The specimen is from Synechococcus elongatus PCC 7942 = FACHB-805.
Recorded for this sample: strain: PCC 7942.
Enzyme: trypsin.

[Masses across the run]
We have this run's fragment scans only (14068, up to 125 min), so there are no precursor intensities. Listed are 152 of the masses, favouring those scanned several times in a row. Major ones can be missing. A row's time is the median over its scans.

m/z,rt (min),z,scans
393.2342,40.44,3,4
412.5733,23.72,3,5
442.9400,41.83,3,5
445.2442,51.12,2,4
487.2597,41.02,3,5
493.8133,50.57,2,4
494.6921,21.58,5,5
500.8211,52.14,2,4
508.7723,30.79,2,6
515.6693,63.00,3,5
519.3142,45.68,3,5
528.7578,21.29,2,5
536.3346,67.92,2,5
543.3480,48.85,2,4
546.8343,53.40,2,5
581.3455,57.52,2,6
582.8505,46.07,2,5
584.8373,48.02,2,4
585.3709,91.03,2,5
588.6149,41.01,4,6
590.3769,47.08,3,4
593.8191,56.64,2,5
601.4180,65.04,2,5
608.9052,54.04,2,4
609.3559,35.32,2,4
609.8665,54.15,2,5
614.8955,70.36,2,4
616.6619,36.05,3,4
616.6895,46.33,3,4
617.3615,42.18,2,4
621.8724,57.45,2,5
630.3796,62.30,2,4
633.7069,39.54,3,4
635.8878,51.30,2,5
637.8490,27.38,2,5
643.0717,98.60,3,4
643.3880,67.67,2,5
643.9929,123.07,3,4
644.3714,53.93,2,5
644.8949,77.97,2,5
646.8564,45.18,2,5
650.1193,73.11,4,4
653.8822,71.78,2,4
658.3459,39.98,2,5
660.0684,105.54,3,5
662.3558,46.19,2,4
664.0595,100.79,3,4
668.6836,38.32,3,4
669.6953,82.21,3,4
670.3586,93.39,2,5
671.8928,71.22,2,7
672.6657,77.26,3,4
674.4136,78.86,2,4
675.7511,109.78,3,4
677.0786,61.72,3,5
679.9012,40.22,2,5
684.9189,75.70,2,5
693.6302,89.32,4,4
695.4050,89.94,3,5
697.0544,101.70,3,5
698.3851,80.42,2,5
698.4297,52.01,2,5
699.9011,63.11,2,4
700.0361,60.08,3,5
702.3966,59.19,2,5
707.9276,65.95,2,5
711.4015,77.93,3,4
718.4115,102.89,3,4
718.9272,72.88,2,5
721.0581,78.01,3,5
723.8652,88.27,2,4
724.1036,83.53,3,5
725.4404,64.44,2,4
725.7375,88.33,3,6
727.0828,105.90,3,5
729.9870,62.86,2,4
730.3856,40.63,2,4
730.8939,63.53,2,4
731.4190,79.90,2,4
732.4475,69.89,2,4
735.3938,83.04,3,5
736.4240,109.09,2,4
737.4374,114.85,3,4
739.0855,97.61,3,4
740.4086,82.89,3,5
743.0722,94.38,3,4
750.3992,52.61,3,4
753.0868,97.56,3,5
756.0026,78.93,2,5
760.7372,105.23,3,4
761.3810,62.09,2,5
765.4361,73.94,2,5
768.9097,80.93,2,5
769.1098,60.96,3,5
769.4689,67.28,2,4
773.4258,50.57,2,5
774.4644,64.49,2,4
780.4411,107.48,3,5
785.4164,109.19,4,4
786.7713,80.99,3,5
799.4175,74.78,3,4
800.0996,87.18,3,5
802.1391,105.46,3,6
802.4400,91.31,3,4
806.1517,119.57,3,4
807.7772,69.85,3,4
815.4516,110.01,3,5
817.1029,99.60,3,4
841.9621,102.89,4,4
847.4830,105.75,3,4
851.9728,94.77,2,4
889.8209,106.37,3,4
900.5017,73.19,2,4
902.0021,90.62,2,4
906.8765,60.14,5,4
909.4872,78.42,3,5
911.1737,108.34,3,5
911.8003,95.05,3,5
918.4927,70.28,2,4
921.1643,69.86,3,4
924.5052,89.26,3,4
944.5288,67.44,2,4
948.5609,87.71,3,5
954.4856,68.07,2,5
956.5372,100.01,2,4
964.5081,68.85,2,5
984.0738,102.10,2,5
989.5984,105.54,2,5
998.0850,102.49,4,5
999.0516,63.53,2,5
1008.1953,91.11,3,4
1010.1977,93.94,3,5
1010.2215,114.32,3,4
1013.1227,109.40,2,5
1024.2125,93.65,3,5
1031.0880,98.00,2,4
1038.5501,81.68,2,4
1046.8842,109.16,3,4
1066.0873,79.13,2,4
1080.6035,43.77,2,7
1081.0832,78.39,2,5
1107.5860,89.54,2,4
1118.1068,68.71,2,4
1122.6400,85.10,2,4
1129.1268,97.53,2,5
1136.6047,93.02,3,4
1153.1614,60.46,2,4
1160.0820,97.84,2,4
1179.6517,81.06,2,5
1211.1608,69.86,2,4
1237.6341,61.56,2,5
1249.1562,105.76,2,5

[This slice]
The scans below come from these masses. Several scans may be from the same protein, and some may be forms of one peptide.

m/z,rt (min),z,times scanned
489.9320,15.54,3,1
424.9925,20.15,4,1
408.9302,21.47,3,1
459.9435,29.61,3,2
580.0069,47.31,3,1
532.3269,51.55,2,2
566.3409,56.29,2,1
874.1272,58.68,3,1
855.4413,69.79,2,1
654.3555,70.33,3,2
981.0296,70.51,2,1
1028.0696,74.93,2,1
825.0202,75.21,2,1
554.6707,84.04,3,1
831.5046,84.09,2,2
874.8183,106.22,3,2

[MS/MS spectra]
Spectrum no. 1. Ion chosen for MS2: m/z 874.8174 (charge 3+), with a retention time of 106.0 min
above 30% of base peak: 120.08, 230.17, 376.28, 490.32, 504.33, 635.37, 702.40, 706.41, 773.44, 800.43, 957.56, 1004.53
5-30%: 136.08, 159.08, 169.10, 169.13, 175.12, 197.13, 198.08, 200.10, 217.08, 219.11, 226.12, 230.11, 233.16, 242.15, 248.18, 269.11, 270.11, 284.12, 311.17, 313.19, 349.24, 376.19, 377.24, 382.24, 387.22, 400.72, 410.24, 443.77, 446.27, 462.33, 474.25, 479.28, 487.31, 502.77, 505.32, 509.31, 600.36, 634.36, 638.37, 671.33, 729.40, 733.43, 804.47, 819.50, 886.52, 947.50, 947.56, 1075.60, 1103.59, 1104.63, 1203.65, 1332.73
Peptide call: [TMT6plex]-FIPDALAFLDTNQQLAMQK[TMT6plex] (prob. 99%)
Labelled peaks: imm(F) = 120.08; y1 = 376.28; tag ion = 230.17; b5 = 773.44; b2 = 490.32; y4 = 706.41; b7 = 957.56; y2 = 504.33; b4 = 702.40; y3 = 635.37; b1 = 377.24; b6 = 886.52; y5 = 819.50; b8 = 1104.63; int QLA = 313.19; y2-NH3 = 487.31; int PDA = 284.12; int DT = 217.08; int FLD = 376.19; int QL = 242.15; a2 = 462.33; b10 = 1332.73; y6 = 947.56; int AF = 219.11; a1 = 349.24
Another precursor seems to contribute: [TMT6plex]-QIEEAFGVSAAAPVGGVVVAAAAGAAAEAVEEK[TMT6plex], 4+, precursor 875.23. Ions: y2 = 505.32; b3 = 600.36; y3 = 634.36; b4 = 729.40; y4 = 733.43; b5 = 800.43; y5 = 804.47; b7 = 1004.53; b8 = 1103.59; y10 = 1203.65

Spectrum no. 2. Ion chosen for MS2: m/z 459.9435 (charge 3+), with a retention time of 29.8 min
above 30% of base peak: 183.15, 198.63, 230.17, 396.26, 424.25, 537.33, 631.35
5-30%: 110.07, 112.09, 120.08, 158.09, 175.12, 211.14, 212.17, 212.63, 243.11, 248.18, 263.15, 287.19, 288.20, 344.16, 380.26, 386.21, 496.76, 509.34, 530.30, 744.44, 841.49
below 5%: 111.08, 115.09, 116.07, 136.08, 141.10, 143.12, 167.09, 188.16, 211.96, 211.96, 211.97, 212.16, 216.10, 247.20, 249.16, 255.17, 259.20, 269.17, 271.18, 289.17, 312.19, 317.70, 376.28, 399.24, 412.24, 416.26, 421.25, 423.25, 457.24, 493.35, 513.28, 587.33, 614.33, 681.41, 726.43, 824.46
Peptide call: [TMT6plex]-GHLPLTNQLR (prob. 99%)
Labelled peaks: b2 = 424.25; y5 = 631.35; a2 = 396.26; tag ion = 230.17; b3 = 537.33; int LP-CO = 183.15; y1 = 175.12; y6 = 744.44; b1 = 287.19; y7 = 841.49; imm(H) = 110.07; a3 = 509.34; b2 2+ = 212.63; y4 = 530.30; int LP = 211.14; y1-NH3 = 158.09; y2 = 288.20; int TNQ = 344.16; imm(R-NH3) = 112.09; int NQ = 243.11; b3 2+ = 269.17; y2-NH3 = 271.18; a1 = 259.20; y6-H2O = 726.43; y3 = 416.26; y4-NH3 = 513.28; int TN = 216.10; y5-NH3 = 614.33; y3-NH3 = 399.24; int PLT = 312.19; y7-H2O 2+ = 412.24; b4 2+ = 317.70; y7 2+ = 421.25; int LTNQ = 457.24; y7-NH3 = 824.46

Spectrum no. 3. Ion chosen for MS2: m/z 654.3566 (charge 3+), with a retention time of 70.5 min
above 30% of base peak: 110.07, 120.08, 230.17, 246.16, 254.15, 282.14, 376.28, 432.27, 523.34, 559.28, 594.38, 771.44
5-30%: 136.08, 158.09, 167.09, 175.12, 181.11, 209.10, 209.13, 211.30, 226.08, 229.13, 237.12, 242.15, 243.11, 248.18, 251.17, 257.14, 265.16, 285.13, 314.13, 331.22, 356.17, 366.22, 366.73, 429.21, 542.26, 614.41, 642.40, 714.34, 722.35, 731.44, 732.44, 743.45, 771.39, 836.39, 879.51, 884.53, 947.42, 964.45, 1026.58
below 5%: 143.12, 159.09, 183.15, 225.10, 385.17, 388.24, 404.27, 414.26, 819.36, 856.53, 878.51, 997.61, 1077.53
Peptide call: [TMT6plex]-TTPLEIIQNYPTDAR (prob. 99%)
Labelled peaks: b5 = 771.44; y2 = 246.16; tag ion = 230.17; b2 = 432.27; y5 = 559.28; b6 = 884.53; b4 = 642.40; y1 = 175.12; imm(Y) = 136.08; y7 = 836.39; a5 = 743.45; y8 = 964.45; y6 = 722.35; y8-NH3 = 947.42; b1 = 331.22; y1-NH3 = 158.09; a4 = 614.41; int PTD = 314.13; y5-NH3 = 542.26; y2-NH3 = 229.13; b7 = 997.61; a6 = 856.53; y7-NH3 = 819.36; b2-H2O = 414.26; y9 = 1077.53; int PTDA = 385.17; a2 = 404.27

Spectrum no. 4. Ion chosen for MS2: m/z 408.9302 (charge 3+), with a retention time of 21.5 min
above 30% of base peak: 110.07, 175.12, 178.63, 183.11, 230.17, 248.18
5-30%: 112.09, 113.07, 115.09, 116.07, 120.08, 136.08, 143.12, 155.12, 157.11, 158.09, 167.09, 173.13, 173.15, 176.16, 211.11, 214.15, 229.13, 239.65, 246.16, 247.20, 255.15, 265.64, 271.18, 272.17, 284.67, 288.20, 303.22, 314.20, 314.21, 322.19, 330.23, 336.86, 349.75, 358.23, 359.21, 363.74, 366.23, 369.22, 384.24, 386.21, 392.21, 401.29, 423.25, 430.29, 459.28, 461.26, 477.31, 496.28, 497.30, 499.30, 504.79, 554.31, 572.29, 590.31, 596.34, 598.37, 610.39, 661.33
Peptide call: [TMT6plex]-RQLVLNPR (prob. 99%)
Labelled peaks: y1 = 175.12; tag ion = 230.17; y1-NH3 = 158.09; y4 = 499.30; imm(R-NH3) = 112.09; b2-NH3 = 497.30; y2-NH3 = 255.15; b6 2+ = 477.31; y2 = 272.17; y5 = 598.37; b3-NH3 = 610.39; b4 2+ = 363.74; y3 = 386.21; b3 2+ = 314.21; y1-H2O = 157.11

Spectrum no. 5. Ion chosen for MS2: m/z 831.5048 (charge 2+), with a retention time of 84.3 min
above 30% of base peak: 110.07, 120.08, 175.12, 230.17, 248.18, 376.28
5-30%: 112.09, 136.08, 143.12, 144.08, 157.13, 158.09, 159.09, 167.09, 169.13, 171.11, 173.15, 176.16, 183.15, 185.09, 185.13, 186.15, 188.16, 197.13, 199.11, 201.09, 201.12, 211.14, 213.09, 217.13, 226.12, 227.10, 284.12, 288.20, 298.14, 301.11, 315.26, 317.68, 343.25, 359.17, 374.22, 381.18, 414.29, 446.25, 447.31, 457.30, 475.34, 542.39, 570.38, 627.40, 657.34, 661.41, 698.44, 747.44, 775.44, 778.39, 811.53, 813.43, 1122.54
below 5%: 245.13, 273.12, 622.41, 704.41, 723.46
Peptide call: [TMT6plex]-INLGALFAADAK[TMT6plex] (prob. 99%)
Labelled peaks: tag ion = 230.17; y1 = 376.28; imm(F) = 120.08; y2 = 447.31; b2 = 457.30; b1 = 343.25; a1 = 315.26; b5 = 698.44; b4 = 627.40; b3 = 570.38; a3 = 542.39; b6 = 811.53; y5 = 704.41

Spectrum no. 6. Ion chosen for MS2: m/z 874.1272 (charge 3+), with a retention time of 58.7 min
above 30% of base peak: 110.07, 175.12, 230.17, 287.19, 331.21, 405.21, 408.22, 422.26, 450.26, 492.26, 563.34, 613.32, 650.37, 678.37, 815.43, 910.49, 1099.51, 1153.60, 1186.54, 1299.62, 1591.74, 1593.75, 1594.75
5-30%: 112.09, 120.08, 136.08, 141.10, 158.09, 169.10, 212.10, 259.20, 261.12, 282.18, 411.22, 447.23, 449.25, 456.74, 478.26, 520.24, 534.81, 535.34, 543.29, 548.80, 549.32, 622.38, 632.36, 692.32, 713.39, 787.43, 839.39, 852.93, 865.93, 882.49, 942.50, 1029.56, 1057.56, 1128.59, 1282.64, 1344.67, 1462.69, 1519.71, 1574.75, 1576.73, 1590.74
Peptide call: [TMT6plex]-GYVEHPAIEIEPNTQGLPDVGR (prob. 99%)
Labelled peaks: b2 = 450.26; y1 = 175.12; b4 = 678.37; b5 2+ = 408.22; b7 2+ = 492.26; tag ion = 230.17; y11 = 1153.60; b5 = 815.43; y3 = 331.21; b9 2+ = 613.32; a2 = 422.26; b1 = 287.19; imm(H) = 110.07; int PA = 169.10; b8 2+ = 548.80; y5 = 543.29; a5 = 787.43; int PAIE = 411.22; b6 2+ = 456.74; y1-NH3 = 158.09; y7 = 713.39; y12 = 1282.64; int PAI = 282.18; int PA-CO = 141.10; b3 = 549.32; imm(R-NH3) = 112.09; imm(Y) = 136.08; a1 = 259.20; int PN = 212.10; y9 = 942.50
Another precursor seems to contribute: [TMT6plex]-GYISPYFATDTER, 2+, precursor 874.94. Ions: y3 = 405.21; y4 = 520.24; b3 = 563.34; b4 = 650.37; y6 = 692.32; y7 = 839.39; b6 = 910.49; b7 = 1057.56; y9 = 1099.51; b8 = 1128.59; y10 = 1186.54; y11 = 1299.62; b10 = 1344.67; y12 = 1462.69; b12 = 1574.75

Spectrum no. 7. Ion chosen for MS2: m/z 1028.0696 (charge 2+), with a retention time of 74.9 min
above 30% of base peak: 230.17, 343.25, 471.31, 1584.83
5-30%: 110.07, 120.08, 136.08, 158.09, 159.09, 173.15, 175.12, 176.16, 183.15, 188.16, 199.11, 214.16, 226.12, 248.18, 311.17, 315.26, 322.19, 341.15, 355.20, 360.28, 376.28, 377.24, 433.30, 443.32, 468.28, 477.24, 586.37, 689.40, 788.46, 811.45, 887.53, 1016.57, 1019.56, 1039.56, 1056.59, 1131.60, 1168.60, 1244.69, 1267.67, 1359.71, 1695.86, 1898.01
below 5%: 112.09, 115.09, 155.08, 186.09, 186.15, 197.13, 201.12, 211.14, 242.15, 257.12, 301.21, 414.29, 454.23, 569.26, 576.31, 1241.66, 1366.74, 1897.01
Peptide call: [TMT6plex]-LQPQDIDEVVLVGGSTR (prob. 99%)
Labelled peaks: tag ion = 230.17; b2 = 471.31; b1 = 343.25; y15 = 1584.83; y1 = 175.12; a1 = 315.26; y10 = 1016.57; y12 = 1244.69; b5 = 811.45; a2 = 443.32; y5 = 477.24; b7 = 1039.56; y9 = 887.53; b8 = 1168.60; y1-NH3 = 158.09; y11 = 1131.60; y7 = 689.40; y16-NH3 = 1695.86; int QP = 226.12; int PQD = 341.15; y13 = 1359.71; y8 = 788.46; precursor-NH3 2+ = 1019.56; b9 = 1267.67; b10 = 1366.74; y6 = 576.31; int PQDID = 569.26; imm(R-NH3) = 112.09; int PQDI = 454.23

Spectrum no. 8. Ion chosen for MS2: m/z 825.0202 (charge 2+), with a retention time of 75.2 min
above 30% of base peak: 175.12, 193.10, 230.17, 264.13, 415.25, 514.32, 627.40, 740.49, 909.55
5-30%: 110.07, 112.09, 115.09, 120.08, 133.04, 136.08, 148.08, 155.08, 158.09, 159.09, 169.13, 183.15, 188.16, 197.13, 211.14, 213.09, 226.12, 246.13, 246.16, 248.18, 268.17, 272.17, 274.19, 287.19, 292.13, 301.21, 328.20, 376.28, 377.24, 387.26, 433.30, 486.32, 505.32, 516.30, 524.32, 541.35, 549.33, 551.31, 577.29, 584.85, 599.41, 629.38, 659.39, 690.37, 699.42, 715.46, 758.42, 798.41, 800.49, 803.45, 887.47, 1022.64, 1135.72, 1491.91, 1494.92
Peptide call: [TMT6plex]-GQVILPIGTPVLGR (prob. 99%)
Labelled peaks: tag ion = 230.17; b4 = 627.40; b3 = 514.32; y1 = 175.12; b2 = 415.25; b5 = 740.49; y9 = 909.55; a3 = 486.32; b1 = 287.19; a2 = 387.26; y10 = 1022.64; y11 = 1135.72; y1-NH3 = 158.09; y5 = 541.35; a4 = 599.41; imm(R-NH3) = 112.09; y3-NH3 = 328.20; int PIG = 268.17; y5-NH3 = 524.32; y7 = 699.42

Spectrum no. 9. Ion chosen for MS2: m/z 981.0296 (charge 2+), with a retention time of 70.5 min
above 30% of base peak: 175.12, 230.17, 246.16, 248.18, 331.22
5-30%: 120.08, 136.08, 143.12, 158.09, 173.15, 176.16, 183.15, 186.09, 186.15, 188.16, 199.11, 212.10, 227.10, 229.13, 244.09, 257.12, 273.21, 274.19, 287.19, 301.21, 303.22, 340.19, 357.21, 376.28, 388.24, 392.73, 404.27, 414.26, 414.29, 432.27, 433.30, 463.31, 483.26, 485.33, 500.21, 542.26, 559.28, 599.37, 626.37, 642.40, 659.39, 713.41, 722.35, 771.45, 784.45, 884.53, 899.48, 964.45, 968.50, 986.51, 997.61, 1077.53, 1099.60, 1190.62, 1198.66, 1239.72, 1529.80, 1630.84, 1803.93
The same neutral mass as scan 3, in a different charge state and at about the same time. Recurring here: scan 3's b6, b7, y1, y2, y5, y6, y8 and y9.
Peptide call: [TMT6plex]-TTPLEIIQNYPTDAR (prob. 99%)
Labelled peaks: tag ion = 230.17; y2 = 246.16; y1 = 175.12; b1 = 331.22; b5 = 771.45; b2 = 432.27; y13 = 1529.80; b6 = 884.53; imm(Y) = 136.08; a1 = 303.22; a2 = 404.27; int PLE = 340.19; y5 = 559.28; y1-NH3 = 158.09; y10 = 1190.62; b7 = 997.61; y9 = 1077.53; y5-NH3 = 542.26; b4 = 642.40; y2-NH3 = 229.13; b9 = 1239.72; b2-H2O = 414.26; y6 = 722.35; y8 = 964.45; y14 = 1630.84

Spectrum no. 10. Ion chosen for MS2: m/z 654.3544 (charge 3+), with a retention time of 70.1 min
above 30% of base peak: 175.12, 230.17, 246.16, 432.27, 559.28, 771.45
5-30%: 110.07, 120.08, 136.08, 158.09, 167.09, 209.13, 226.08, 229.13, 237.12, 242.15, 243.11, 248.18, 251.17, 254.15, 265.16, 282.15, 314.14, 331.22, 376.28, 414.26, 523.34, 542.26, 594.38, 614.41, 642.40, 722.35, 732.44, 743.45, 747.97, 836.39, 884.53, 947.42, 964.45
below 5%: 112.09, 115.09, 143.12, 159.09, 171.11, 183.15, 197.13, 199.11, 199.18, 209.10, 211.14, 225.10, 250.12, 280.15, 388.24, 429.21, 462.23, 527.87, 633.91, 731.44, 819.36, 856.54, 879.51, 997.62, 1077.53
The same neutral mass as scan 9, in a different charge state and at about the same time. Shared peaks include that scan's b6, b7, y1, y2, y5, y6, y8 and y9.
Peptide call: [TMT6plex]-TTPLEIIQNYPTDAR (prob. 99%)
Labelled peaks: b5 = 771.45; y2 = 246.16; tag ion = 230.17; b2 = 432.27; y5 = 559.28; y1 = 175.12; b6 = 884.53; imm(Y) = 136.08; b4 = 642.40; y7 = 836.39; a5 = 743.45; y8 = 964.45; y6 = 722.35; y1-NH3 = 158.09; b1 = 331.22; y8-NH3 = 947.42; int IQ = 242.15; int QN = 243.11; a4 = 614.41; int PTD = 314.14; y5-NH3 = 542.26; y2-NH3 = 229.13; b2-H2O = 414.26; y9 = 1077.53; b7 = 997.62; imm(R-NH3) = 112.09; int PL-CO = 183.15; int PL = 211.14; a6 = 856.54; y7-NH3 = 819.36; int TP-CO = 171.11; y5 2+ = 280.15; int TP = 199.11; y4 = 462.23

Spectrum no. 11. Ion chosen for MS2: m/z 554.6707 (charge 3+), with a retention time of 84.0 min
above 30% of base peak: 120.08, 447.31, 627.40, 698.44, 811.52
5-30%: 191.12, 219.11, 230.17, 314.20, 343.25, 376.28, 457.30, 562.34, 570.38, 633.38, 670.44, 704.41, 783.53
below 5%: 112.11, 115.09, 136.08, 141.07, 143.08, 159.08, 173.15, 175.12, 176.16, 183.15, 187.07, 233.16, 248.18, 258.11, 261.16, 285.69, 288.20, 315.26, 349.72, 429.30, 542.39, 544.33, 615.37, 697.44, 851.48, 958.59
The same neutral mass as scan 5, in a different charge state and at about the same time. Shared peaks include scan 5's b2, b3, b4, b5, b6, y1, y2 and y5.
Peptide call: [TMT6plex]-INLGALFAADAK[TMT6plex] (prob. 99%)
Labelled peaks: imm(F) = 120.08; b5 = 698.44; y2 = 447.31; b6 = 811.52; b4 = 627.40; y1 = 376.28; y3 = 562.34; tag ion = 230.17; y4 = 633.38; a5 = 670.44; y5 = 704.41; b2 = 457.30; int FA-CO = 191.12; b1 = 343.25; int FA = 219.11; b3 = 570.38; a6 = 783.53; int AA-CO = 115.09; int LF-CO = 233.16; a1 = 315.26; int AA = 143.08; y6 = 851.48; a3 = 542.39; int AD-CO = 159.08; int AAD = 258.11; b7 = 958.59; int AD = 187.07; int LF = 261.16; y3-H2O = 544.33; y4-H2O = 615.37; a2 = 429.30

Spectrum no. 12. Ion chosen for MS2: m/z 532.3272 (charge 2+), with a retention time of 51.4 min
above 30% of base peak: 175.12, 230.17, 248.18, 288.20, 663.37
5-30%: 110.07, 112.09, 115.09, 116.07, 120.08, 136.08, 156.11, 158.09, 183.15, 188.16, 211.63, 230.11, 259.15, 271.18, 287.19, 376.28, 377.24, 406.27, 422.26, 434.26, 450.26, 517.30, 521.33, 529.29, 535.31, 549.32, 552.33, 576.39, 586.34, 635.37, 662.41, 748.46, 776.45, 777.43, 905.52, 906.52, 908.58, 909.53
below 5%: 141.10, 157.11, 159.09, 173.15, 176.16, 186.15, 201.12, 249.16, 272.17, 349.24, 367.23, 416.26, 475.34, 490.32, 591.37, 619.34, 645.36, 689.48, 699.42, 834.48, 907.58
Peptide call: [TMT6plex]-GFTQLLR (prob. 99%)
Labelled peaks: y1 = 175.12; y2 = 288.20; tag ion = 230.17; b4 = 663.37; y1-NH3 = 158.09; imm(F) = 120.08; y2-NH3 = 271.18; b1 = 287.19; b3 = 535.31; b5 = 776.45; b2 = 434.26; imm(R-NH3) = 112.09; a4 = 635.37; a2 = 406.27; a5 = 748.46; int TQ = 230.11; b3-H2O = 517.30; y1-H2O = 157.11; b4-H2O = 645.36

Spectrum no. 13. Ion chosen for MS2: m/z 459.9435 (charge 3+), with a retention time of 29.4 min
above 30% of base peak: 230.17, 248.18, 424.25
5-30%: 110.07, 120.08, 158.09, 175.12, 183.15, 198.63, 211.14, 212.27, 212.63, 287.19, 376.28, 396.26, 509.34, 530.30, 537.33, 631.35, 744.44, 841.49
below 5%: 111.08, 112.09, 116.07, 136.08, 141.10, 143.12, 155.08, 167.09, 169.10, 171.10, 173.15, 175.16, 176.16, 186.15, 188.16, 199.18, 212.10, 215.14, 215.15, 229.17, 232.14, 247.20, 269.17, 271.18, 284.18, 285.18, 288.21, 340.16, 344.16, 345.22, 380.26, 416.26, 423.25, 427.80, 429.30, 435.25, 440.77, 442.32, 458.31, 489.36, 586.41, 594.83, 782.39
The same precursor as scan 2 and at about the same time. The peaks in common include scan 2's b3 2+, y1, y2, y3, y4, y5, y6 and y7.
Peptide call: [TMT6plex]-GHLPLTNQLR (prob. 99%)
Labelled peaks: tag ion = 230.17; b2 = 424.25; imm(H) = 110.07; y1 = 175.12; a2 = 396.26; y5 = 631.35; int LP-CO = 183.15; b1 = 287.19; b3 = 537.33; y7 = 841.49; y6 = 744.44; y1-NH3 = 158.09; a3 = 509.34; y4 = 530.30; int LP = 211.14; b2 2+ = 212.63; imm(R-NH3) = 112.09; y2-NH3 = 271.18; y2 = 288.21; y3 = 416.26; b3 2+ = 269.17; int LT = 215.14; int TNQ = 344.16

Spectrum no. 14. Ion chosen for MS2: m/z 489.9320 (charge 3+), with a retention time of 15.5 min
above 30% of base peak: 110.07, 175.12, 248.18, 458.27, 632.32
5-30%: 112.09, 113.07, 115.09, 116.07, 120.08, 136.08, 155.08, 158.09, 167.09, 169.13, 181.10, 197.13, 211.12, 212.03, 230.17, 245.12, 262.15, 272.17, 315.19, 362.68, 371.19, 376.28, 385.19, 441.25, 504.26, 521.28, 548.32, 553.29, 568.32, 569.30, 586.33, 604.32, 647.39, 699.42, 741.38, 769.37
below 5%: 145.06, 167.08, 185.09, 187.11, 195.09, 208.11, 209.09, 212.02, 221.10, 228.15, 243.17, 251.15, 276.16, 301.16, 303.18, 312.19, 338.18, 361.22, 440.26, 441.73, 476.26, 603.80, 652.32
Peptide call: ARFEQHLQPVSR (prob. 99%)
Labelled peaks: imm(H) = 110.07; y4 = 458.27; b5 = 632.32; y1 = 175.12; b4 = 504.26; b6 = 769.37; a6 = 741.38; imm(F) = 120.08; imm(R-NH3) = 112.09; y5 = 586.33; y1-NH3 = 158.09; int PV-CO = 169.13; y6 = 699.42; b6 2+ = 385.19; y5-NH3 = 569.30; y2-NH3 = 245.12; b2-NH3 = 211.12; a5 = 604.32; y4-NH3 = 441.25; int PV = 197.13; y2 = 262.15; y5-H2O = 568.32; int VS = 187.11; b2 = 228.15; y3 = 361.22; a4 = 476.26; int HL = 251.15; b7 2+ = 441.73; y4-H2O = 440.26

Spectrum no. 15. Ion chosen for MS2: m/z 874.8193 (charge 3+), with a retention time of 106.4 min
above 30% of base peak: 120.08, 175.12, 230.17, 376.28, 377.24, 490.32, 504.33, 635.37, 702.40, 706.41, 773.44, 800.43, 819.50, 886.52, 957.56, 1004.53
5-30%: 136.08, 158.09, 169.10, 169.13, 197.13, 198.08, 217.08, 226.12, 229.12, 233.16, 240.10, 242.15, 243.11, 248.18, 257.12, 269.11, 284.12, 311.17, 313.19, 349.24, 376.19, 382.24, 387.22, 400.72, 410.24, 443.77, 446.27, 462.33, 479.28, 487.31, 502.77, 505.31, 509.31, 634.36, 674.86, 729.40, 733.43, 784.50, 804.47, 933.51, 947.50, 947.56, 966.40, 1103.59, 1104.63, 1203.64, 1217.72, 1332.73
Same precursor as scan 1 and at about the same time. The peaks in common include that scan's b8, b10, y1, y2, y3, y4, y5 and y6.
Peptide call: [TMT6plex]-FIPDALAFLDTNQQLAMQK[TMT6plex] (prob. 99%)
Labelled peaks: imm(F) = 120.08; y1 = 376.28; tag ion = 230.17; b5 = 773.44; b2 = 490.32; y4 = 706.41; b7 = 957.56; y3 = 635.37; y2 = 504.33; b4 = 702.40; b1 = 377.24; b6 = 886.52; y5 = 819.50; b8 = 1104.63; a2 = 462.33; y2-NH3 = 487.31; int QLA = 313.19; b10 = 1332.73; int DT = 217.08; int QQ = 257.12; b9 = 1217.72; int PDA = 284.12; int NQ = 243.11; y6 = 947.56; int LD = 229.12; int QL = 242.15; int FLD = 376.19; a1 = 349.24
Another precursor seems to contribute: [TMT6plex]-QIEEAFGVSAAAPVGGVVVAAAAGAAAEAVEEK[TMT6plex], 4+, precursor 875.23. Ions: y2 = 505.31; y3 = 634.36; b4 = 729.40; y4 = 733.43; b5 = 800.43; y5 = 804.47; y6 = 933.51; b7 = 1004.53; b8 = 1103.59; y10 = 1203.64

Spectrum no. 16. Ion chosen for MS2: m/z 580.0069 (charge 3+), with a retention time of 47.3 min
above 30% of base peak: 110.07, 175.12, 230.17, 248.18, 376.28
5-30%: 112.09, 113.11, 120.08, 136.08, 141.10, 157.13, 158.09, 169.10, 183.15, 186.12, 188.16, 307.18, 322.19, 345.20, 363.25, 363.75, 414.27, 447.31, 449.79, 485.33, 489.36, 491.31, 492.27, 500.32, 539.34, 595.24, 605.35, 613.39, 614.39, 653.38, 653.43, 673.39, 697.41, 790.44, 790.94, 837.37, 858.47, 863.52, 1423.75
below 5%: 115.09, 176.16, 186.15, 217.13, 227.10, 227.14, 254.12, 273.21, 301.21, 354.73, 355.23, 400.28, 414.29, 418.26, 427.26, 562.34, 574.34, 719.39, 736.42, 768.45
Peptide call: [TMT6plex]-DFLNRPINYK[TMT6plex] (prob. 99%)
Labelled peaks: tag ion = 230.17; y1 = 376.28; imm(F) = 120.08; b1 = 345.20; y3 = 653.38; b2 = 492.27; y9 2+ = 697.41; imm(Y) = 136.08; y5 = 863.52; imm(R-NH3) = 112.09; b3 = 605.35; b5-NH3 = 858.47; y2 = 539.34; b4 = 719.39

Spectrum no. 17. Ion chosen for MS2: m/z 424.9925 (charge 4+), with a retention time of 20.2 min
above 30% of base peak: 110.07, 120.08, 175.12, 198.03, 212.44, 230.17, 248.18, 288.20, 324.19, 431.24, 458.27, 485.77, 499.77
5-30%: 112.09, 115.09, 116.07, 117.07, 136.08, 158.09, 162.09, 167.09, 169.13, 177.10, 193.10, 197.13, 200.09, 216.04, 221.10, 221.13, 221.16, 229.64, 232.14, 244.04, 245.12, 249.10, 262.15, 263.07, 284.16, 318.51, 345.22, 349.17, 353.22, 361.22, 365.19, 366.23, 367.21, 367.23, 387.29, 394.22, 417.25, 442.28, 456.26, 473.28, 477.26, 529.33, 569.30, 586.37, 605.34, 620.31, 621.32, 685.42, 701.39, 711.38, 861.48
Relative to scan 14, the neutral mass is about 229.17 Da heavier. Shared peaks include scan 14's y1, y2, y3 and y4. Moved by the same mass, divided by the ion's charge: scan 14's b5 to 861.48, b6 2+ to 499.77.
Peptide call: [TMT6plex]-ARFEQHLQPVSR (prob. 99%)
Labelled peaks: imm(H) = 110.07; y1 = 175.12; y4 = 458.27; tag ion = 230.17; b6 2+ = 499.77; imm(F) = 120.08; b5 2+ = 431.24; y1-NH3 = 158.09; b4 2+ = 367.21; b5 = 861.48; y5-NH3 = 569.30; y2 = 262.15; y4-NH3 2+ = 221.13; y2-NH3 = 245.12; b3-H2O = 586.37; imm(R-NH3) = 112.09; int PVS = 284.16; y3 = 361.22; y4 2+ = 229.64; y9 3+ = 365.19

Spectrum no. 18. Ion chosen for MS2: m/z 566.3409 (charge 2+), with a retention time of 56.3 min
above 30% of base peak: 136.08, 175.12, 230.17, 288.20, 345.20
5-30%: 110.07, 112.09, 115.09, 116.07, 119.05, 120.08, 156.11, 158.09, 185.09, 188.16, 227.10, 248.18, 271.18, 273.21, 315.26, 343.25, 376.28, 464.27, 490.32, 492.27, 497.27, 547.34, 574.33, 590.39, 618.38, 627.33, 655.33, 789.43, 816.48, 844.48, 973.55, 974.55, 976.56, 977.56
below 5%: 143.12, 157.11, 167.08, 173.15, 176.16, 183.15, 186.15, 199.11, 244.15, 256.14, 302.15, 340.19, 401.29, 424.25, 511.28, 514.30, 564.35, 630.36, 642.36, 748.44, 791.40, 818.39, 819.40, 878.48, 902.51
Peptide call: [TMT6plex]-IFGAPELR (prob. 99%)
Labelled peaks: tag ion = 230.17; y1 = 175.12; y2 = 288.20; b4 = 618.38; imm(F) = 120.08; b1 = 343.25; a1 = 315.26; y1-NH3 = 158.09; y7 = 789.43; b3 = 547.34; b6 = 844.48; y2-NH3 = 271.18; y4-NH3 = 497.27; a4 = 590.39; imm(R-NH3) = 112.09; b2 = 490.32; a6 = 816.48; y6 = 642.36; int PEL = 340.19; y4 = 514.30; y1-H2O = 157.11

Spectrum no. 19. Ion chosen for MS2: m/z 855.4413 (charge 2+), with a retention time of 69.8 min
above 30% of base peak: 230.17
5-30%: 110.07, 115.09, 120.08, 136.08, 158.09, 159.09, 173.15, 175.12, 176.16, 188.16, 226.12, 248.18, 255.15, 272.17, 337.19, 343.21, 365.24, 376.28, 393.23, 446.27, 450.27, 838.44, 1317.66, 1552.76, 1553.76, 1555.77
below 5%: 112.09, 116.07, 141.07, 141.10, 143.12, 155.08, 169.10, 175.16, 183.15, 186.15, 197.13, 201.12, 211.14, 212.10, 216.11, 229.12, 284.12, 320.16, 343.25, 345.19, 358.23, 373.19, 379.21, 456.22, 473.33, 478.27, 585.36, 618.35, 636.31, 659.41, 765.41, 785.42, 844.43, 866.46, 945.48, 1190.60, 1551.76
Peptide call: [TMT6plex]-YPGAFTWSVEAPR (prob. 90%)
Labelled peaks: tag ion = 230.17; y1 = 175.12; a1 = 365.24; b1 = 393.23; y12 = 1317.66; imm(F) = 120.08; y3 = 343.21; y2-NH3 = 255.15; int PGA = 226.12; imm(W) = 159.09; imm(Y) = 136.08; y1-NH3 = 158.09; y2 = 272.17; imm(R-NH3) = 112.09; int AFT = 320.16; b4 = 618.35; b6 = 866.46; b5 = 765.41; y7 = 844.43; int WSV = 373.19; y8 = 945.48

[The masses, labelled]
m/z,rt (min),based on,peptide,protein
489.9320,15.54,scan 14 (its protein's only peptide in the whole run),ARFEQHLQPVSR,Thioredoxin reductase (Q31QL4) (rests on one peptide)
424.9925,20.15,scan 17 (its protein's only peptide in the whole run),[TMT6plex]-ARFEQHLQPVSR,Thioredoxin reductase (Q31QL4) (rests on one peptide)
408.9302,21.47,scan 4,[TMT6plex]-RQLVLNPR,dnaK3 (or a close relative)
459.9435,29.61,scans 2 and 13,[TMT6plex]-GHLPLTNQLR,GUN4-like domain-containing protein (Q31M06)
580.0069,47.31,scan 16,[TMT6plex]-DFLNRPINYK[TMT6plex],DUF1400 domain-containing protein (Q31Q04)
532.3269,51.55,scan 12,[TMT6plex]-GFTQLLR,hslO
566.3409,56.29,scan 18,[TMT6plex]-IFGAPELR,hslO
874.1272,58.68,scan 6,[TMT6plex]-GYVEHPAIEIEPNTQGLPDVGR,hslO
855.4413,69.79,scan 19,[TMT6plex]-YPGAFTWSVEAPR,GUN4-like domain-containing protein (Q31M06)
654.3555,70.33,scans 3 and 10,[TMT6plex]-TTPLEIIQNYPTDAR,DUF1400 domain-containing protein (Q31Q04)
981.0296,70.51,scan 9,[TMT6plex]-TTPLEIIQNYPTDAR,DUF1400 domain-containing protein (Q31Q04)
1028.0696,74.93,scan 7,[TMT6plex]-LQPQDIDEVVLVGGSTR,dnaK3 (or a close relative)
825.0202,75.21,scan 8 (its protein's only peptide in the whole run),[TMT6plex]-GQVILPIGTPVLGR,Uncharacterized protein (Q31NG3) (rests on one peptide)
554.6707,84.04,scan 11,[TMT6plex]-INLGALFAADAK[TMT6plex],DUF1400 domain-containing protein (Q31Q04)
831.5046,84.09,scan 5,[TMT6plex]-INLGALFAADAK[TMT6plex],DUF1400 domain-containing protein (Q31Q04)
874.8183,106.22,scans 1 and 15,[TMT6plex]-FIPDALAFLDTNQQLAMQK[TMT6plex],DUF1400 domain-containing protein (Q31Q04)

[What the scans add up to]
- Scans 1, 3, 5, 9, 10, 11, 15 and 16: 4 peptides of DUF1400 domain-containing protein (Synpcc7942_0834, Q31Q04). These scans cover residues 74-83 and 134-179 of its 217 residues.
- Scans 2, 13 and 19: 2 peptides of GUN4-like domain-containing protein (Synpcc7942_1883, Q31M06). These scans cover residues 198-220 of its 239 residues.
- Scans 4 and 7: 2 peptides of Chaperone protein dnaK3 (dnaK3, P50022). These scans cover residues 56-63 and 324-340 of its 749 residues. Each could also come from a close relative.
- Scans 6, 12 and 18: 3 peptides of 33 kDa chaperonin (hslO, Q31QS8). These scans cover residues 89-110, 202-208 and 252-259 of its 297 residues.